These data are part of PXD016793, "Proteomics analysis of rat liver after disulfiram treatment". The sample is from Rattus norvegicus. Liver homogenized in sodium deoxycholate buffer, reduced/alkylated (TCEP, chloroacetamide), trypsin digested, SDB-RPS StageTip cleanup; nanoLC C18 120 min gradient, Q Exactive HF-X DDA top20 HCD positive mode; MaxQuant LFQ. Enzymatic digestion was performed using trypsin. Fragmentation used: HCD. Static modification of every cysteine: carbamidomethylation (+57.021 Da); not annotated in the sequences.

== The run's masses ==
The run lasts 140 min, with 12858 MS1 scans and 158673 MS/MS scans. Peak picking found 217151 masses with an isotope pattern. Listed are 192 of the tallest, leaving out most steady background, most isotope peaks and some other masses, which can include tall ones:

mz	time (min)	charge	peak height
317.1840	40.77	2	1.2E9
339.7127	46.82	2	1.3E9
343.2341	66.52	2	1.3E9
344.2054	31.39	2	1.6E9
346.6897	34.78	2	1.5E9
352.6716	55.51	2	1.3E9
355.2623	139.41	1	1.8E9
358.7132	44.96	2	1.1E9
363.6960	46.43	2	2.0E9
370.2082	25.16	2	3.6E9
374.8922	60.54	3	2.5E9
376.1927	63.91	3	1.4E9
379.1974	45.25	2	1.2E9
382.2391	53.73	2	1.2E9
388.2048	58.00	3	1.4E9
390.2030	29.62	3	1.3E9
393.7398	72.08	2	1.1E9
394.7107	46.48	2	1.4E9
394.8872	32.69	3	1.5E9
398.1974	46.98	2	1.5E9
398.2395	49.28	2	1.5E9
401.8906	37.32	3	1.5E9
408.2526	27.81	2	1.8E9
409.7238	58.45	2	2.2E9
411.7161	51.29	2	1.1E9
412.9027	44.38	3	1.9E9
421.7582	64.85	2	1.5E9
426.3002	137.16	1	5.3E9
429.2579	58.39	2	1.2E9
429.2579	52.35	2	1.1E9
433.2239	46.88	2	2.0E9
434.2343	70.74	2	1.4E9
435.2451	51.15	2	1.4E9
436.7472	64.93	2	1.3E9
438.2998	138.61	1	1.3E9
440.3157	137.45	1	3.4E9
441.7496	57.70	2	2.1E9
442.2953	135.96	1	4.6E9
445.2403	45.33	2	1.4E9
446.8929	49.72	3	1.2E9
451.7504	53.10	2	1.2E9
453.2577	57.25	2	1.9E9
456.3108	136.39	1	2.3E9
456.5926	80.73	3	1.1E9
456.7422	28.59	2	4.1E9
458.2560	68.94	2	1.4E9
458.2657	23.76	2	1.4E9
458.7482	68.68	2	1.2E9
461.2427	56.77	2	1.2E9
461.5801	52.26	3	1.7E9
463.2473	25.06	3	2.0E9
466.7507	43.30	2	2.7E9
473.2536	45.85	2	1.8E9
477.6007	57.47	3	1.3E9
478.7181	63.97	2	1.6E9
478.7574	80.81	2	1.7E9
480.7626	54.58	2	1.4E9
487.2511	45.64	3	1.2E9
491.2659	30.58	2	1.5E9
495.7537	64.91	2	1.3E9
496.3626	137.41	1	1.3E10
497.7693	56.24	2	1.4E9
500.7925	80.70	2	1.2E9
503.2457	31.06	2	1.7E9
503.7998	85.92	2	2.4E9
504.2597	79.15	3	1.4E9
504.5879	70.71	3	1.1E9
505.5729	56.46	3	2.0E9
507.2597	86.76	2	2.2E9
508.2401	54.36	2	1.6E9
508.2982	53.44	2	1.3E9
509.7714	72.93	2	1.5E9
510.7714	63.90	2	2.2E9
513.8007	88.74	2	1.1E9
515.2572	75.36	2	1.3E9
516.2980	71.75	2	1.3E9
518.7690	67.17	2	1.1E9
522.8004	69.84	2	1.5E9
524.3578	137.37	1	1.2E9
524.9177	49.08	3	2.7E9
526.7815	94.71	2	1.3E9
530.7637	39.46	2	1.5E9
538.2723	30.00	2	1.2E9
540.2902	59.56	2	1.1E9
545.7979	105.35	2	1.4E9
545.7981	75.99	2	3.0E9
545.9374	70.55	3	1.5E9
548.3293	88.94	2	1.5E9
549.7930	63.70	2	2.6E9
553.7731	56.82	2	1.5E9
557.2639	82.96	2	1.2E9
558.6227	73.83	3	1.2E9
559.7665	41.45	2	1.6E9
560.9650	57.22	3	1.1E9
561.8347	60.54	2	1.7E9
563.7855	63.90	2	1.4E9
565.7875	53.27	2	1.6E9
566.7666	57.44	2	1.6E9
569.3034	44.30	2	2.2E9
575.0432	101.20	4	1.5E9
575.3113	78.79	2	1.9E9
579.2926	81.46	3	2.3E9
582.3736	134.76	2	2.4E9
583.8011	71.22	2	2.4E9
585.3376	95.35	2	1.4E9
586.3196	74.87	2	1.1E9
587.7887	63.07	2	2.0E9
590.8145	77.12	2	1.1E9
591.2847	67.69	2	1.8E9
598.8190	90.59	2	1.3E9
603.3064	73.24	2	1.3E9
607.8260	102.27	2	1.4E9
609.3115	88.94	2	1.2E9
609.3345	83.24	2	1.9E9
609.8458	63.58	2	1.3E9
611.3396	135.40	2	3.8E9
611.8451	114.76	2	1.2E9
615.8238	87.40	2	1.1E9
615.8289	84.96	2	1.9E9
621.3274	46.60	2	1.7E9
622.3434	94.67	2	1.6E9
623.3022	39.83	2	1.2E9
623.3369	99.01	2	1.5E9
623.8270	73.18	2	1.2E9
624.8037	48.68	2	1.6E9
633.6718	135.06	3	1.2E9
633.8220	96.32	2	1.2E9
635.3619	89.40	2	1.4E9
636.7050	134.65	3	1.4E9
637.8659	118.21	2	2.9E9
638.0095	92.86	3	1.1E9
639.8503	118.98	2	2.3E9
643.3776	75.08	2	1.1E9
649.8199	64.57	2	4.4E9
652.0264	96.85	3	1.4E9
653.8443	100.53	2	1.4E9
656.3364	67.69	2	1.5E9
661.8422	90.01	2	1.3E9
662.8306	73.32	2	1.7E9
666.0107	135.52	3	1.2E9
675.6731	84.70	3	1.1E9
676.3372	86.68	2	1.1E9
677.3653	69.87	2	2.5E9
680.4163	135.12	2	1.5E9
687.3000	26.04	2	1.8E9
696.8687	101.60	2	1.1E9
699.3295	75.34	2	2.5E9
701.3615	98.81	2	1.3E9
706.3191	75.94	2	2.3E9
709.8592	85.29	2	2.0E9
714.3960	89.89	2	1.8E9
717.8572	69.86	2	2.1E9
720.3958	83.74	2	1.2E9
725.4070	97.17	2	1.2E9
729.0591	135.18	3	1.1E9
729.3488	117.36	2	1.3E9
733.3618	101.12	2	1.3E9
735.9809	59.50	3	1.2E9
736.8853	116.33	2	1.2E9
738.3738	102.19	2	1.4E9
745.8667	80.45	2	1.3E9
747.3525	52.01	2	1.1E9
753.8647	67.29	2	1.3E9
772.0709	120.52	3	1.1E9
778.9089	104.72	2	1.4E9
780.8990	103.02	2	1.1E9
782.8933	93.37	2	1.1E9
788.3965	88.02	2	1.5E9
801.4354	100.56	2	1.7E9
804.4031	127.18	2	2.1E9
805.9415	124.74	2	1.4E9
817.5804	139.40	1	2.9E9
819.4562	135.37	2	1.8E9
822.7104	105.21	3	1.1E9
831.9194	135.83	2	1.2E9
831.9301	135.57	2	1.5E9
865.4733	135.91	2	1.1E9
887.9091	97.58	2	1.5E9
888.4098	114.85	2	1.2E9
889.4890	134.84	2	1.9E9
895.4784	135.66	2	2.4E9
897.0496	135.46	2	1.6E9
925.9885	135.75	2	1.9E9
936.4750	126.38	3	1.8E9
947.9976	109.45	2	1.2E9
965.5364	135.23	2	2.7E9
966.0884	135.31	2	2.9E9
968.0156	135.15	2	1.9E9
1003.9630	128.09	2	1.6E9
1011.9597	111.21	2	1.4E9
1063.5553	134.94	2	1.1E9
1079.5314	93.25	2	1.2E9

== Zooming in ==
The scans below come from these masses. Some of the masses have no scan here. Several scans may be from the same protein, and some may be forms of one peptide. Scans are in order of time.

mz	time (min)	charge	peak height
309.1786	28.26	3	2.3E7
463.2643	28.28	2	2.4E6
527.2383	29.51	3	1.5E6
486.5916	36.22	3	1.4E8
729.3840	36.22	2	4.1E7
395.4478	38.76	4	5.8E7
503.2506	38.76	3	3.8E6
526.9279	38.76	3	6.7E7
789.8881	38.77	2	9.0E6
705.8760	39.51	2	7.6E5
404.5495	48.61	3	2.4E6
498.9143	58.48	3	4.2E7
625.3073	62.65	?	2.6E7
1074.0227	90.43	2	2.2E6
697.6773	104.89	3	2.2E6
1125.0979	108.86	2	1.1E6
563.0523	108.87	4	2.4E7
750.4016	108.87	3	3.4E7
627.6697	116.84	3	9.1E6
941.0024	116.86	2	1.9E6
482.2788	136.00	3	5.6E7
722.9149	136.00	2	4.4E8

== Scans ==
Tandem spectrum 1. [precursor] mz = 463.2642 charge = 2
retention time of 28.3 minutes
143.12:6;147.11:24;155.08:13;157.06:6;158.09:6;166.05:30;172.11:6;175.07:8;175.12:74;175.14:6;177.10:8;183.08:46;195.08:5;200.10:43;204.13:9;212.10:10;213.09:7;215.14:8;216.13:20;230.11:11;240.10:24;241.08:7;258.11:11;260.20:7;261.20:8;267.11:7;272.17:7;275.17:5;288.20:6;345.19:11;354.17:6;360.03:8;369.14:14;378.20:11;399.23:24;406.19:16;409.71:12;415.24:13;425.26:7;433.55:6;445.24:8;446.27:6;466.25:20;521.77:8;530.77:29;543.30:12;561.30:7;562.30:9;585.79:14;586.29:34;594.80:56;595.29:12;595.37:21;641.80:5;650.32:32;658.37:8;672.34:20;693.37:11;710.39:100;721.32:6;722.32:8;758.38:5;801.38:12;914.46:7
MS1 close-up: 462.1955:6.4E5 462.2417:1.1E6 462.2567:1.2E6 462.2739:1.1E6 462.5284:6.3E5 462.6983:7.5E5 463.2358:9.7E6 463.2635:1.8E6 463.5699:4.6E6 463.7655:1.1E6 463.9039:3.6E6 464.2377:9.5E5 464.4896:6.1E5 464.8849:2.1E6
Assignments:
y(6): 710.39
y(1): 175.12
y(5): 595.37
b(2): 216.13
y(6)-NH3: 693.37
y(3): 425.26
y(1)-NH3: 158.09
y(2): 288.20
Sequences that fit:
  SKN(deam)GIHLR, 0.99
Protein: Cytochrome P450 4A2 (Cyp4a2, P20816) (or a close relative)

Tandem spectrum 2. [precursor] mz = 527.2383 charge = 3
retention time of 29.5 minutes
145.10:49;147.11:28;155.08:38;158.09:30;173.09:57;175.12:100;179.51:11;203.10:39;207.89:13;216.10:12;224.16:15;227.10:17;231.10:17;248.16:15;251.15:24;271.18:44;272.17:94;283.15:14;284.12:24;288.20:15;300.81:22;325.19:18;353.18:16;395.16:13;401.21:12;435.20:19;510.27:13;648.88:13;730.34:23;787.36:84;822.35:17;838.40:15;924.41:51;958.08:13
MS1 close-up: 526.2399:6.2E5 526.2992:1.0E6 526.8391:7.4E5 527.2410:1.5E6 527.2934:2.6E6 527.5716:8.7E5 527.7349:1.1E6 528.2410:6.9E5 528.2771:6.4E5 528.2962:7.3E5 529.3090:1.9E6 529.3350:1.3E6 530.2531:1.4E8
Assignments:
y(1): 175.12
y(2): 272.17
y(7): 787.36
b(2): 173.09
y(8): 924.41
a(2): 145.10
int(TE-CO): 203.10
b(2)-H2O: 155.08
y(1)-NH3: 158.09
b(3)-H2O: 284.12
y(6): 730.34
int(PEAH): 435.20
int(TE): 231.10
int(PE): 227.10
y(3): 401.21
Sequences that fit:
  ATEGPEAHGAEEEPR, 0.90
Protein: STE20-like serine/threonine-protein kinase (Slk, O08815)

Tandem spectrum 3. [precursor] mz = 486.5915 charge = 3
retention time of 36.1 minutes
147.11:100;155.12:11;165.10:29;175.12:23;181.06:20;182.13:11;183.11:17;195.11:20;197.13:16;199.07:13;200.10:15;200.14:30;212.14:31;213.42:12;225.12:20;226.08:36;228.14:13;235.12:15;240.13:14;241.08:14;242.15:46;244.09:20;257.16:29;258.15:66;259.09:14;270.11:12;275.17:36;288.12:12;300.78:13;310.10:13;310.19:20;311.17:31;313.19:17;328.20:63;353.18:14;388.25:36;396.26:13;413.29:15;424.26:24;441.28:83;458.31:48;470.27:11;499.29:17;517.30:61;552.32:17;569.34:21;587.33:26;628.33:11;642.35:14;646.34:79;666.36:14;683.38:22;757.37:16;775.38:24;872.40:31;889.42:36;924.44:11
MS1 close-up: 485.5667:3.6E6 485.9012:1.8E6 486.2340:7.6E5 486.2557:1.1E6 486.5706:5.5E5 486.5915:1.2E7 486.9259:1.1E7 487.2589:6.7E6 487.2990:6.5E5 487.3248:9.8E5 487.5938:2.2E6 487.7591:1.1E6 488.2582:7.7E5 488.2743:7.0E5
Assignments:
y(1): 147.11
b(4): 441.28
y(5): 646.34
y(2)-NH3: 258.15
b(3): 328.20
y(4): 517.30
int(QL): 242.15
y(3): 388.25
y(2): 275.17
y(7): 889.42
int(NE-H2O): 226.08
b(4)-H2O^2: 212.14
b(3)-NH3: 311.17
y(7)-NH3: 872.40
b(2): 200.14
y(2)-H2O: 257.16
b(4)-NH3: 424.26
y(6): 775.38
b(6): 683.38
b(5): 569.34
int(NE): 244.09
b(3)-H2O: 310.19
int(AQL): 313.19
y(4)-H2O: 499.29
b(2)-NH3: 183.11
b(5)-NH3: 552.32
y(6)-H2O: 757.37
a(4): 413.29
int(AQ): 200.10
b(6)-NH3: 666.36
int(EE-H2O): 241.08
int(EE): 259.09
y(5)-H2O: 628.33
b(2)-H2O: 182.13
b(8)-NH3: 924.44
Sequences that fit:
  KAQLQNEEELQK, 0.99
Protein: Cytochrome P450 4A2 (Cyp4a2, P20816) (or a close relative)

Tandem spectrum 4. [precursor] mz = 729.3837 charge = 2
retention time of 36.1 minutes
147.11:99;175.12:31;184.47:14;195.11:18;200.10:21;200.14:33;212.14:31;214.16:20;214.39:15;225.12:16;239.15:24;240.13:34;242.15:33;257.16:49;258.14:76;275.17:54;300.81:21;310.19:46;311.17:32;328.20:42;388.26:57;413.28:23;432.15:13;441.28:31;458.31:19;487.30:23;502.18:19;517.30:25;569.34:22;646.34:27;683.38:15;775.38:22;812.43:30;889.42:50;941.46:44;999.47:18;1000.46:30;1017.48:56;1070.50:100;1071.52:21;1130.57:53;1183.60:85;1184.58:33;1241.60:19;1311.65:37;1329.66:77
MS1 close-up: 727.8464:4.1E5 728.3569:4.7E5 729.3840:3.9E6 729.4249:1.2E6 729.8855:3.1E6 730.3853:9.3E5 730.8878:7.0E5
Same neutral mass as scan 3, at another charge and at about the same time. The peaks in common include scan 3's b(6), y(1), y(2), y(3), y(4), y(5), y(6) and y(7).
Assignments:
b(9): 1070.50
y(1): 147.11
b(10): 1183.60
y(11): 1329.66
y(2)-NH3: 258.14
y(3): 388.26
y(8): 1017.48
y(2): 275.17
y(9): 1130.57
y(7): 889.42
y(2)-H2O: 257.16
b(3)-H2O: 310.19
b(8): 941.46
b(3): 328.20
b(11): 1311.65
int(QL): 242.15
b(2): 200.14
b(3)-NH3: 311.17
b(4): 441.28
b(7): 812.43
y(8)-NH3: 1000.46
y(5): 646.34
y(4): 517.30
a(4): 413.28
b(5): 569.34
y(6): 775.38
int(AQ): 200.10
int(QL-CO): 214.16
y(10)-NH3: 1241.60
int(NEEE): 502.18
y(8)-H2O: 999.47
b(6): 683.38
Sequences that fit:
  KAQLQNEEELQK, 0.99
Protein: Cytochrome P450 4A2 (Cyp4a2, P20816) (or a close relative)

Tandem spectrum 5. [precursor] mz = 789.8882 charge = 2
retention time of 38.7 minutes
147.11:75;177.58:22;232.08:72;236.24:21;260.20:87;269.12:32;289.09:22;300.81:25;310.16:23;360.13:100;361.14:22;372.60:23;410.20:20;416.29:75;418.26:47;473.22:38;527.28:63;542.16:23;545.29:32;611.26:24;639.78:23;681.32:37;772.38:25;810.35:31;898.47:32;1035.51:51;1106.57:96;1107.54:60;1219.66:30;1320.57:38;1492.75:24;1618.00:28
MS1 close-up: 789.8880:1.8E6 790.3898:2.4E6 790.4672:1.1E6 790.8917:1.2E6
Assignments:
b(3): 360.13
y(10): 1106.57
y(2): 260.20
y(1): 147.11
y(4): 416.29
b(2): 232.08
y(9): 1035.51
b(4): 473.22
b(6): 681.32
y(8): 898.47
b(7): 810.35
y(11): 1219.66
Sequences that fit:
  ACQIAHEHTDGVIK, 0.99
Protein: Cytochrome P450 4A2 (Cyp4a2, P20816) (or a close relative)

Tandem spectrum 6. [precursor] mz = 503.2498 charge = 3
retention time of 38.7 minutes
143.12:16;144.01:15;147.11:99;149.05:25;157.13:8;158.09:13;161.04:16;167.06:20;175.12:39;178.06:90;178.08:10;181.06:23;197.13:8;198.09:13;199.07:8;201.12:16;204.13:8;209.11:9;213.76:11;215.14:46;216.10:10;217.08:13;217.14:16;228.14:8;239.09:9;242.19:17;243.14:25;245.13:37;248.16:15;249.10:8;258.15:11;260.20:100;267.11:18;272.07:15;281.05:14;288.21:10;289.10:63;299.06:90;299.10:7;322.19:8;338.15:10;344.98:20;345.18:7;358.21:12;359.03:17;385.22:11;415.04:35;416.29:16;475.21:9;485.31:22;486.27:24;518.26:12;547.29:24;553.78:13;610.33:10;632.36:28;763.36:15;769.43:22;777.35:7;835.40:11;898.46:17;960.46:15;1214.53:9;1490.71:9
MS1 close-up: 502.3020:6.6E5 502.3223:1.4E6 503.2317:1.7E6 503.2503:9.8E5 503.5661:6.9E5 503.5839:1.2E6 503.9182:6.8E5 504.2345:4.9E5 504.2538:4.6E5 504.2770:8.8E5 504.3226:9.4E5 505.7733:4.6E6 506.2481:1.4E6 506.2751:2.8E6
Relative to scan 5, this peptide measures about 71.03 Da lighter. The two peak together, so the shorter may have broken off the longer in the ion source. Recurring here: that scan's y(1), y(2), y(4) and y(8). Shifted by that mass: scan 5's b(3) to 289.10 (b(2) here).
Assignments:
y(2): 260.20
y(1): 147.11
b(2): 289.10
y(6): 632.36
y(7): 769.43
y(8): 898.46
y(2)-H2O: 242.19
y(4): 416.29
b(2)-NH3: 272.07
y(10)^2: 553.78
y(9)^2: 518.26
y(11)^2: 610.33
int(AHE): 338.15
int(IAH): 322.19
Sequences that fit:
  CQIAHEHTDGVIK, 0.99
Protein: Cytochrome P450 4A2 (Cyp4a2, P20816) (or a close relative)

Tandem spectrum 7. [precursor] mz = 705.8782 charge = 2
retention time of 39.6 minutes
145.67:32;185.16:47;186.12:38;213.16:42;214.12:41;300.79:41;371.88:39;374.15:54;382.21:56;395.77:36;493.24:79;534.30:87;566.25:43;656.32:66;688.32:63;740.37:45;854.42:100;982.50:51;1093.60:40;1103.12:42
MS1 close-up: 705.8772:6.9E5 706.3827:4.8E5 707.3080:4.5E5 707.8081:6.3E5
Assignments:
y(8): 854.42
y(6): 656.32
a(2): 185.16
b(2): 213.16
Sequences that fit:
  VLSEKPTPEGPEK, 0.90
Protein: STE20-like serine/threonine-protein kinase (Slk, O08815)

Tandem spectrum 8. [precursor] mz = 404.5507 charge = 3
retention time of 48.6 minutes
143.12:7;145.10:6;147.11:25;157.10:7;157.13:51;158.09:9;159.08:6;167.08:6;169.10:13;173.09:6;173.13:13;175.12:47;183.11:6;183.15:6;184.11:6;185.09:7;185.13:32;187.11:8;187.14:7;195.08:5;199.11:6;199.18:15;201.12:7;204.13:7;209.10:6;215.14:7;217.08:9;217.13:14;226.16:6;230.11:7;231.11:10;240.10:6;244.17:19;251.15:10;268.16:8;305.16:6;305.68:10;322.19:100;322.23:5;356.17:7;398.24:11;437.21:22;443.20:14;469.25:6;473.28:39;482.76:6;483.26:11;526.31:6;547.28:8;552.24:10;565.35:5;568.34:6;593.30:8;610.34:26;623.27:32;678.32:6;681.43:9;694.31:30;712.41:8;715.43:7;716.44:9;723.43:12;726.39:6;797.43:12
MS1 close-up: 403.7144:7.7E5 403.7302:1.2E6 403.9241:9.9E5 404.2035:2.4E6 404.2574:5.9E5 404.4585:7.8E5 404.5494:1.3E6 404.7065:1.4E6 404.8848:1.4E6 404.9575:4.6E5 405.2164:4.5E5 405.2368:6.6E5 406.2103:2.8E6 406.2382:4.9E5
Assignments:
y(1): 175.12
y(4): 473.28
y(5): 610.34
y(6): 723.43
y(8)-NH3^2: 483.26
y(5)^2: 305.68
y(1)-NH3: 158.09
y(9)-NH3^2: 547.28
b(2): 230.11
Sequences that fit:
  TQQMLHGLQR, 0.75
Protein: RAD21 homolog (S. pombe) (Rad21, A0A8I6ANZ0), if the peptide is right

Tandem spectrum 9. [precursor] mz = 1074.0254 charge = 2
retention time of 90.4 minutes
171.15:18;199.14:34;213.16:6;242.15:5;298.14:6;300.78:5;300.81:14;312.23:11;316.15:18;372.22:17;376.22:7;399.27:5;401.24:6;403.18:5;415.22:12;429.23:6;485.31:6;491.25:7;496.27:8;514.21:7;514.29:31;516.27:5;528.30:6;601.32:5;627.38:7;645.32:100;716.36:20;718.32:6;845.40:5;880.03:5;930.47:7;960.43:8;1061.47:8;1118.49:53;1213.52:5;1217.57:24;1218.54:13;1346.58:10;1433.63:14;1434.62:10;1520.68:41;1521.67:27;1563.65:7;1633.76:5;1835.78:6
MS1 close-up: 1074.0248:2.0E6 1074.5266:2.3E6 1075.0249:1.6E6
Assignments:
y(6): 645.32
y(11): 1118.49
y(15): 1520.68
b(2): 199.14
b(5): 514.29
y(12): 1217.57
y(7): 716.36
int(ISD): 316.15
a(2): 171.15
y(14): 1433.63
int(VISD): 415.22
b(3): 312.23
y(13): 1346.58
y(10): 1061.47
y(9): 960.43
b(5)-H2O: 496.27
b(6): 627.38
y(3): 376.22
b(9): 930.47
y(4): 491.25
int(EAP): 298.14
y(18): 1835.78
int(VI): 213.16
y(8): 845.40
int(SDIS): 403.18
y(16): 1633.76
b(4): 399.27
Sequences that fit:
  VVISDISSEVGTDEAPGDTQK, 0.99
Protein: a variant or close relative of STE20-like serine/threonine-protein kinase (Slk, O08815)

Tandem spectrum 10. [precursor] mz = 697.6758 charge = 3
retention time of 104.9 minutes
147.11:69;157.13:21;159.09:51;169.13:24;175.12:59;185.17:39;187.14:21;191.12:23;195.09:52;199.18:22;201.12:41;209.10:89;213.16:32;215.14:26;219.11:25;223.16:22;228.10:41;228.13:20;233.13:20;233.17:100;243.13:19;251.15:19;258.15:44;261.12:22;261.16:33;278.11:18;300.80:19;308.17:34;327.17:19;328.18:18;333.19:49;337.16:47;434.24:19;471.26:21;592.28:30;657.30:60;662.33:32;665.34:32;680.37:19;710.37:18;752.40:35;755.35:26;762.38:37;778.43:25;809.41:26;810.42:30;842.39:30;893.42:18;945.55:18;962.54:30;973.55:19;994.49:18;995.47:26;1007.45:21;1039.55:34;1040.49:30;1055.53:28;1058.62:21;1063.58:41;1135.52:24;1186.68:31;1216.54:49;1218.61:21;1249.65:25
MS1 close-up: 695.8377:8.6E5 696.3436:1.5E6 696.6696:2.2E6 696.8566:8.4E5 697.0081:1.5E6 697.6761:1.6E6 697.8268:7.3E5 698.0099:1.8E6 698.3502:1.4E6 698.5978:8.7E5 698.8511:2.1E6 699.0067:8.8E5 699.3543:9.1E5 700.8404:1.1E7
Assignments:
y(11)^2: 657.30
y(1): 175.12
b(2): 195.09
y(10): 1216.54
y(13)^2: 762.38
b(3): 308.17
b(6): 665.34
y(7): 842.39
y(5): 592.28
y(6): 755.35
b(11): 1249.65
b(7): 778.43
Sequences that fit:
  GHIPYPLPPNYSYGLCSR, 0.99
Protein: Solute carrier family 43, member 3 (Slc43a3, A0ABK0LPJ3)

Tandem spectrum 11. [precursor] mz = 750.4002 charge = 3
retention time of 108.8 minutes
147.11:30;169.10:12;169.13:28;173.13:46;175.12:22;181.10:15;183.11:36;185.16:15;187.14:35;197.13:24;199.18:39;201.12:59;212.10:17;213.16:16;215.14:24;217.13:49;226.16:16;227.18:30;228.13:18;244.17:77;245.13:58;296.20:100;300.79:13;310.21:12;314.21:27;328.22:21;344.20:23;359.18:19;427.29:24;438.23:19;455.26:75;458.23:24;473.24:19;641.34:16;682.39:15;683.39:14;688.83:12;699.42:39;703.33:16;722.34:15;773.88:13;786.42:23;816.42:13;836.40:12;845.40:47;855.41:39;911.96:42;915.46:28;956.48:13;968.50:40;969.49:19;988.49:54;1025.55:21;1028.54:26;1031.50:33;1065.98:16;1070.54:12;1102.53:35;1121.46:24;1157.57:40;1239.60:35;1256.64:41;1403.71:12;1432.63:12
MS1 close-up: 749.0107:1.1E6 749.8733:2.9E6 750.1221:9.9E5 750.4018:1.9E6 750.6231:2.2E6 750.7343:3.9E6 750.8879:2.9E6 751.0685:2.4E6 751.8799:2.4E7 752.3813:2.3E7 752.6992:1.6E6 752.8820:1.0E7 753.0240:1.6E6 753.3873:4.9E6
Assignments:
b(3)-H2O: 296.20
y(2): 244.17
y(4): 455.26
b(2): 201.12
y(8): 988.49
a(2): 173.13
y(15)^2: 911.96
y(16)^2: 968.50
int(IL-CO): 199.18
y(14)^2: 855.41
b(2)-H2O: 183.11
int(TI-CO): 187.14
y(9): 1102.53
y(10): 1239.60
y(1): 147.11
int(IL): 227.18
b(3): 314.21
int(TI-H2O): 197.13
b(4): 427.29
int(TI): 215.14
int(TIL): 328.22
y(4)-NH3: 438.23
y(4)^2: 228.13
int(NP): 212.10
y(5): 641.34
y(2)-H2O: 226.16
y(13)^2: 773.88
int(TIL-H2O): 310.21
y(11)^2: 688.83
Sequences that fit:
  VTILIYGLHHNPSYWPNPK, 0.99
Protein: Cytochrome P450 4A2 (Cyp4a2, P20816)

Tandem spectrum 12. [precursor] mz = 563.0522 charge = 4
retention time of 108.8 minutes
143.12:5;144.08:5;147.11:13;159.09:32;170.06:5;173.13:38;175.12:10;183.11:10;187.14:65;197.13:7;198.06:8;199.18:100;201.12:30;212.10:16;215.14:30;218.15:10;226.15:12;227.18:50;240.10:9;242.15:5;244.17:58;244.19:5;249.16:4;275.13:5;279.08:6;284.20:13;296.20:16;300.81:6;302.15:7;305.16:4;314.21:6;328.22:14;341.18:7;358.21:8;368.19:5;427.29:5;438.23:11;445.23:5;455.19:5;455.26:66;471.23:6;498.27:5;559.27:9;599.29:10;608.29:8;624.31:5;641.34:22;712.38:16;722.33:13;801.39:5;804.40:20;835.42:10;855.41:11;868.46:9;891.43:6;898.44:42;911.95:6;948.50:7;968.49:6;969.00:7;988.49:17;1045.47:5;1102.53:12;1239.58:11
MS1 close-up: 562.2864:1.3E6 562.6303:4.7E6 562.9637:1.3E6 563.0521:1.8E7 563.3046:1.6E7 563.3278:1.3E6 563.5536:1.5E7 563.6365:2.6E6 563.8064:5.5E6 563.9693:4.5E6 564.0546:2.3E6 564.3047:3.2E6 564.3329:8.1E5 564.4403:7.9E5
The same neutral mass as scan 11, in a different charge state and at about the same time. Recurring here: scan 11's y(4), y(5), y(8), y(9), y(10), y(14)^2, y(15)^2 and y(16)^2.
Assignments:
int(IL-CO): 199.18
y(4): 455.26
int(TI-CO): 187.14
y(2): 244.17
int(IL): 227.18
a(2): 173.13
imm(W): 159.09
int(TI): 215.14
b(2): 201.12
y(5): 641.34
y(6): 804.40
y(8): 988.49
b(3)-H2O: 296.20
int(NP): 212.10
int(TIL): 328.22
y(1): 147.11
y(9): 1102.53
y(2)-H2O: 226.15
y(14)^2: 855.41
y(10): 1239.58
y(4)-NH3: 438.23
b(2)-H2O: 183.11
y(3): 358.21
y(16)^2 iso1: 969.00
int(TI-H2O): 197.13
y(3)-NH3: 341.18
y(7): 891.43
b(3): 314.21
int(YGLH): 471.23
y(16)^2: 968.49
y(15)^2: 911.95
b(4): 427.29
y(5)-NH3: 624.31
int(HH): 275.13
Sequences that fit:
  VTILIYGLHHNPSYWPNPK, 0.99
Protein: Cytochrome P450 4A2 (Cyp4a2, P20816)

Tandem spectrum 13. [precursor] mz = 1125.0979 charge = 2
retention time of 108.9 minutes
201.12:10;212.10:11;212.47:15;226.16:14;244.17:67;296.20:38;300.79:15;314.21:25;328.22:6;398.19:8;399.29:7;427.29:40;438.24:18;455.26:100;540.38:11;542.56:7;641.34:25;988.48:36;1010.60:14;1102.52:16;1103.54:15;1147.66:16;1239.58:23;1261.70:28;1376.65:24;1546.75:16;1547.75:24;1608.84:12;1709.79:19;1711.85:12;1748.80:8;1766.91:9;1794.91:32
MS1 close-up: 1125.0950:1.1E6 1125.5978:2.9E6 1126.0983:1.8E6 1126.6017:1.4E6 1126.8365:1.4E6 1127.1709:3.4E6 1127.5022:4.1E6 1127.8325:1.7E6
Same neutral mass as scan 12, in a different charge state and at about the same time. Shared peaks include that scan's b(3), b(4), y(2), y(4), y(5), y(8), y(9) and y(10).
Assignments:
y(4): 455.26
y(2): 244.17
b(4): 427.29
b(3)-H2O: 296.20
y(8): 988.48
b(15): 1794.91
b(11): 1261.70
b(3): 314.21
y(5): 641.34
y(11): 1376.65
y(13) iso1: 1547.75
y(10): 1239.58
y(14): 1709.79
y(4)-NH3: 438.24
y(13): 1546.75
b(10): 1147.66
y(9): 1102.52
b(9): 1010.60
y(2)-H2O: 226.16
b(14): 1608.84
int(NP): 212.10
b(5): 540.38
b(2): 201.12
a(4): 399.29
int(TIL): 328.22
Sequences that fit:
  VTILIYGLHHNPSYWPNPK, 0.99
Protein: Cytochrome P450 4A2 (Cyp4a2, P20816)

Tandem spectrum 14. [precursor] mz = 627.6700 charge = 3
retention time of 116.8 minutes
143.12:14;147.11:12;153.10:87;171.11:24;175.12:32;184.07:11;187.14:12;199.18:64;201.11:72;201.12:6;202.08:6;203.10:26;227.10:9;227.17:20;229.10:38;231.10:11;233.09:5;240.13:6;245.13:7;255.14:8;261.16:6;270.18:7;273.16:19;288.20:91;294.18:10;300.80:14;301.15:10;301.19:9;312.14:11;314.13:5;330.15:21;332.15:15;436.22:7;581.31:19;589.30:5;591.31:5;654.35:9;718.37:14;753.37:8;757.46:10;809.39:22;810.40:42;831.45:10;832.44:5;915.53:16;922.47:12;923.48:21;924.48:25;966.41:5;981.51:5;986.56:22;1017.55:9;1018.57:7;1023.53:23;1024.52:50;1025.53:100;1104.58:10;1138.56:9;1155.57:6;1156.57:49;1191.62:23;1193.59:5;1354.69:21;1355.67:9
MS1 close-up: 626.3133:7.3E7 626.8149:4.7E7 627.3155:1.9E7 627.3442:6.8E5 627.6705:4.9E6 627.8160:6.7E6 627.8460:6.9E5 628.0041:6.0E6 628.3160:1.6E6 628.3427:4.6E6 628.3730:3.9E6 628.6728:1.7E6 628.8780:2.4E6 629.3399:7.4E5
Assignments:
a(2): 199.18
y(11): 1191.62
y(12): 1354.69
b(2): 227.17
y(5): 581.31
y(6): 718.37
y(1): 147.11
y(2): 294.18
y(10): 1104.58
y(7): 831.45
y(9): 1017.55
Sequences that fit:
  ILGSGVYSSSVLHGMVFK, 0.99
Protein: T-complex protein 1 subunit theta (Cct8, D4ACB8)

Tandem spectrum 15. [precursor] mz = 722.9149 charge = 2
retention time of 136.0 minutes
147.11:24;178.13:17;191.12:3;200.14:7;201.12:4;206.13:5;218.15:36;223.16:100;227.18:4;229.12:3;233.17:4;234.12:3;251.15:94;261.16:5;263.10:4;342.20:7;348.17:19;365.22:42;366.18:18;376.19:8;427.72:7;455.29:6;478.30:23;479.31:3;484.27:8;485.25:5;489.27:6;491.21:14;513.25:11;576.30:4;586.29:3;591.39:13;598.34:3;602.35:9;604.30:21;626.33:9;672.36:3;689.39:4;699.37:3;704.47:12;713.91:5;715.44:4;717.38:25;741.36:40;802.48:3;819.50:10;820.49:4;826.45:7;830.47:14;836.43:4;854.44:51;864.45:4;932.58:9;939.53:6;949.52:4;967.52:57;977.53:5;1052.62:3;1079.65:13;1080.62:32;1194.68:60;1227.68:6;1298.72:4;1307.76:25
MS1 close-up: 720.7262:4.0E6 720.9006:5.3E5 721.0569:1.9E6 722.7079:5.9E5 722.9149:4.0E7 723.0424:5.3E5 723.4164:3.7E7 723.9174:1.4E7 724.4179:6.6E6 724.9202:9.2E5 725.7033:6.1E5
Assignments:
a(2): 223.16
b(2): 251.15
y(10): 1194.68
b(8): 967.52
b(7): 854.44
y(3): 365.22
b(6): 741.36
y(2): 218.15
b(9): 1080.62
y(11): 1307.76
y(1): 147.11
y(4): 478.30
b(3)-H2O: 348.17
b(3): 366.18
int(DFLD): 491.21
y(9): 1079.65
y(5): 591.39
y(6): 704.47
b(4): 513.25
y(7): 819.50
b(5): 626.33
y(8): 932.58
int(LDF): 376.19
b(8)^2: 484.27
y(2)-H2O: 200.14
int(LDI): 342.20
a(7): 826.45
b(7)^2: 427.72
b(10): 1227.68
a(8): 939.53
int(LDFL): 489.27
int(LDIL): 455.29
int(FL): 261.16
a(4): 485.25
prec-H2O^2: 713.91
b(7)-H2O: 836.43
b(11): 1298.72
b(8)-H2O: 949.52
int(IL): 227.18
int(FL-CO): 233.17
int(DF): 263.10
y(2)-NH3: 201.12
a(5): 598.34
a(9): 1052.62
int(LD): 229.12
y(7)-NH3: 802.48
Sequences that fit:
  HLDFLDILLFAK, 0.99
Protein: Cytochrome P450 4A2 (Cyp4a2, P20816) (or a close relative)

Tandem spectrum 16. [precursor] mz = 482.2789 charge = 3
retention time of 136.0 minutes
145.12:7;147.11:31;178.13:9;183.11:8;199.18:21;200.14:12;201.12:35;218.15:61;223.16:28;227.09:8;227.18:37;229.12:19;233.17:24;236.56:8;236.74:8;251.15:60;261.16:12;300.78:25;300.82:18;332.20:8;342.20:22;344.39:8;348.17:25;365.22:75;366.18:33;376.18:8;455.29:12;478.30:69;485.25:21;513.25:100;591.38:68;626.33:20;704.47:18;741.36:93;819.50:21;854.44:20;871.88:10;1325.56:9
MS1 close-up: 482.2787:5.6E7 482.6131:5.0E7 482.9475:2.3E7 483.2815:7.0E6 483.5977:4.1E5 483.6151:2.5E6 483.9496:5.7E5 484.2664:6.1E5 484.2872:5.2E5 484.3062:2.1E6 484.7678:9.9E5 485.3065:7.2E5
The same neutral mass as scan 15, in a different charge state and at about the same time. Recurring here: scan 15's b(7), y(1), y(2), y(3), y(4), y(5), y(6) and y(7).
Assignments:
b(4): 513.25
b(6): 741.36
y(3): 365.22
y(4): 478.30
y(5): 591.38
y(2): 218.15
b(2): 251.15
int(IL): 227.18
y(2)-NH3: 201.12
b(3): 366.18
y(1): 147.11
a(2): 223.16
b(3)-H2O: 348.17
int(FL-CO): 233.17
int(LDI): 342.20
int(IL-CO): 199.18
y(7): 819.50
a(4): 485.25
b(7): 854.44
b(5): 626.33
int(LD): 229.12
y(6): 704.47
int(LDIL): 455.29
y(2)-H2O: 200.14
int(FL): 261.16
y(3)^2: 183.11
int(LFA): 332.20
Sequences that fit:
  HLDFLDILLFAK, 0.99
Protein: Cytochrome P450 4A2 (Cyp4a2, P20816) (or a close relative)

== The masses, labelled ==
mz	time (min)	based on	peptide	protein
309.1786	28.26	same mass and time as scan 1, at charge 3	SKN(deam)GIHLR	Cyp4a2 (or a close relative)
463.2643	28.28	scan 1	SKN(deam)GIHLR	Cyp4a2 (or a close relative)
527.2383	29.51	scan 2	ATEGPEAHGAEEEPR	Slk
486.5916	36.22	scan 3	KAQLQNEEELQK	Cyp4a2 (or a close relative)
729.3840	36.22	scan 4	KAQLQNEEELQK	Cyp4a2 (or a close relative)
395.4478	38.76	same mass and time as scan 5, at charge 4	ACQIAHEHTDGVIK	Cyp4a2 (or a close relative)
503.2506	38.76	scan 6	CQIAHEHTDGVIK	Cyp4a2 (or a close relative)
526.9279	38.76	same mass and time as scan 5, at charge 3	ACQIAHEHTDGVIK	Cyp4a2 (or a close relative)
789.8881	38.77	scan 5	ACQIAHEHTDGVIK	Cyp4a2 (or a close relative)
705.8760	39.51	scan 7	VLSEKPTPEGPEK	Slk
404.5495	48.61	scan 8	TQQMLHGLQR (uncertain)	Rad21, if the peptide is right
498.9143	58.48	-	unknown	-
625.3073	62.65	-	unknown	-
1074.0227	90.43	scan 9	VVISDISSEVGTDEAPGDTQK	a variant or close relative of Slk
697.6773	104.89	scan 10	GHIPYPLPPNYSYGLCSR	Slc43a3
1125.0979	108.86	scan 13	VTILIYGLHHNPSYWPNPK	Cyp4a2
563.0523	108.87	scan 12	VTILIYGLHHNPSYWPNPK	Cyp4a2
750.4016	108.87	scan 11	VTILIYGLHHNPSYWPNPK	Cyp4a2
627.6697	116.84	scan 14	ILGSGVYSSSVLHGMVFK	Cct8
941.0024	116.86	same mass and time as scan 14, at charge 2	ILGSGVYSSSVLHGMVFK	Cct8
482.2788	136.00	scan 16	HLDFLDILLFAK	Cyp4a2 (or a close relative)
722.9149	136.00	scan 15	HLDFLDILLFAK	Cyp4a2 (or a close relative)

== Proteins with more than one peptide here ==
- Scans 1, 3, 4, 5, 6, 11, 12, 13, 15 and 16: 6 peptides of Cytochrome P450 4A2 (Cyp4a2, P20816). These scans cover residues 249-262, 265-276, 282-293, 405-423 and 492-499 of its 504 residues. 5 of the peptides could also come from a close relative.
- Scans 2, 7 and 9: 3 peptides of STE20-like serine/threonine-protein kinase (Slk, O08815) or of its close relatives.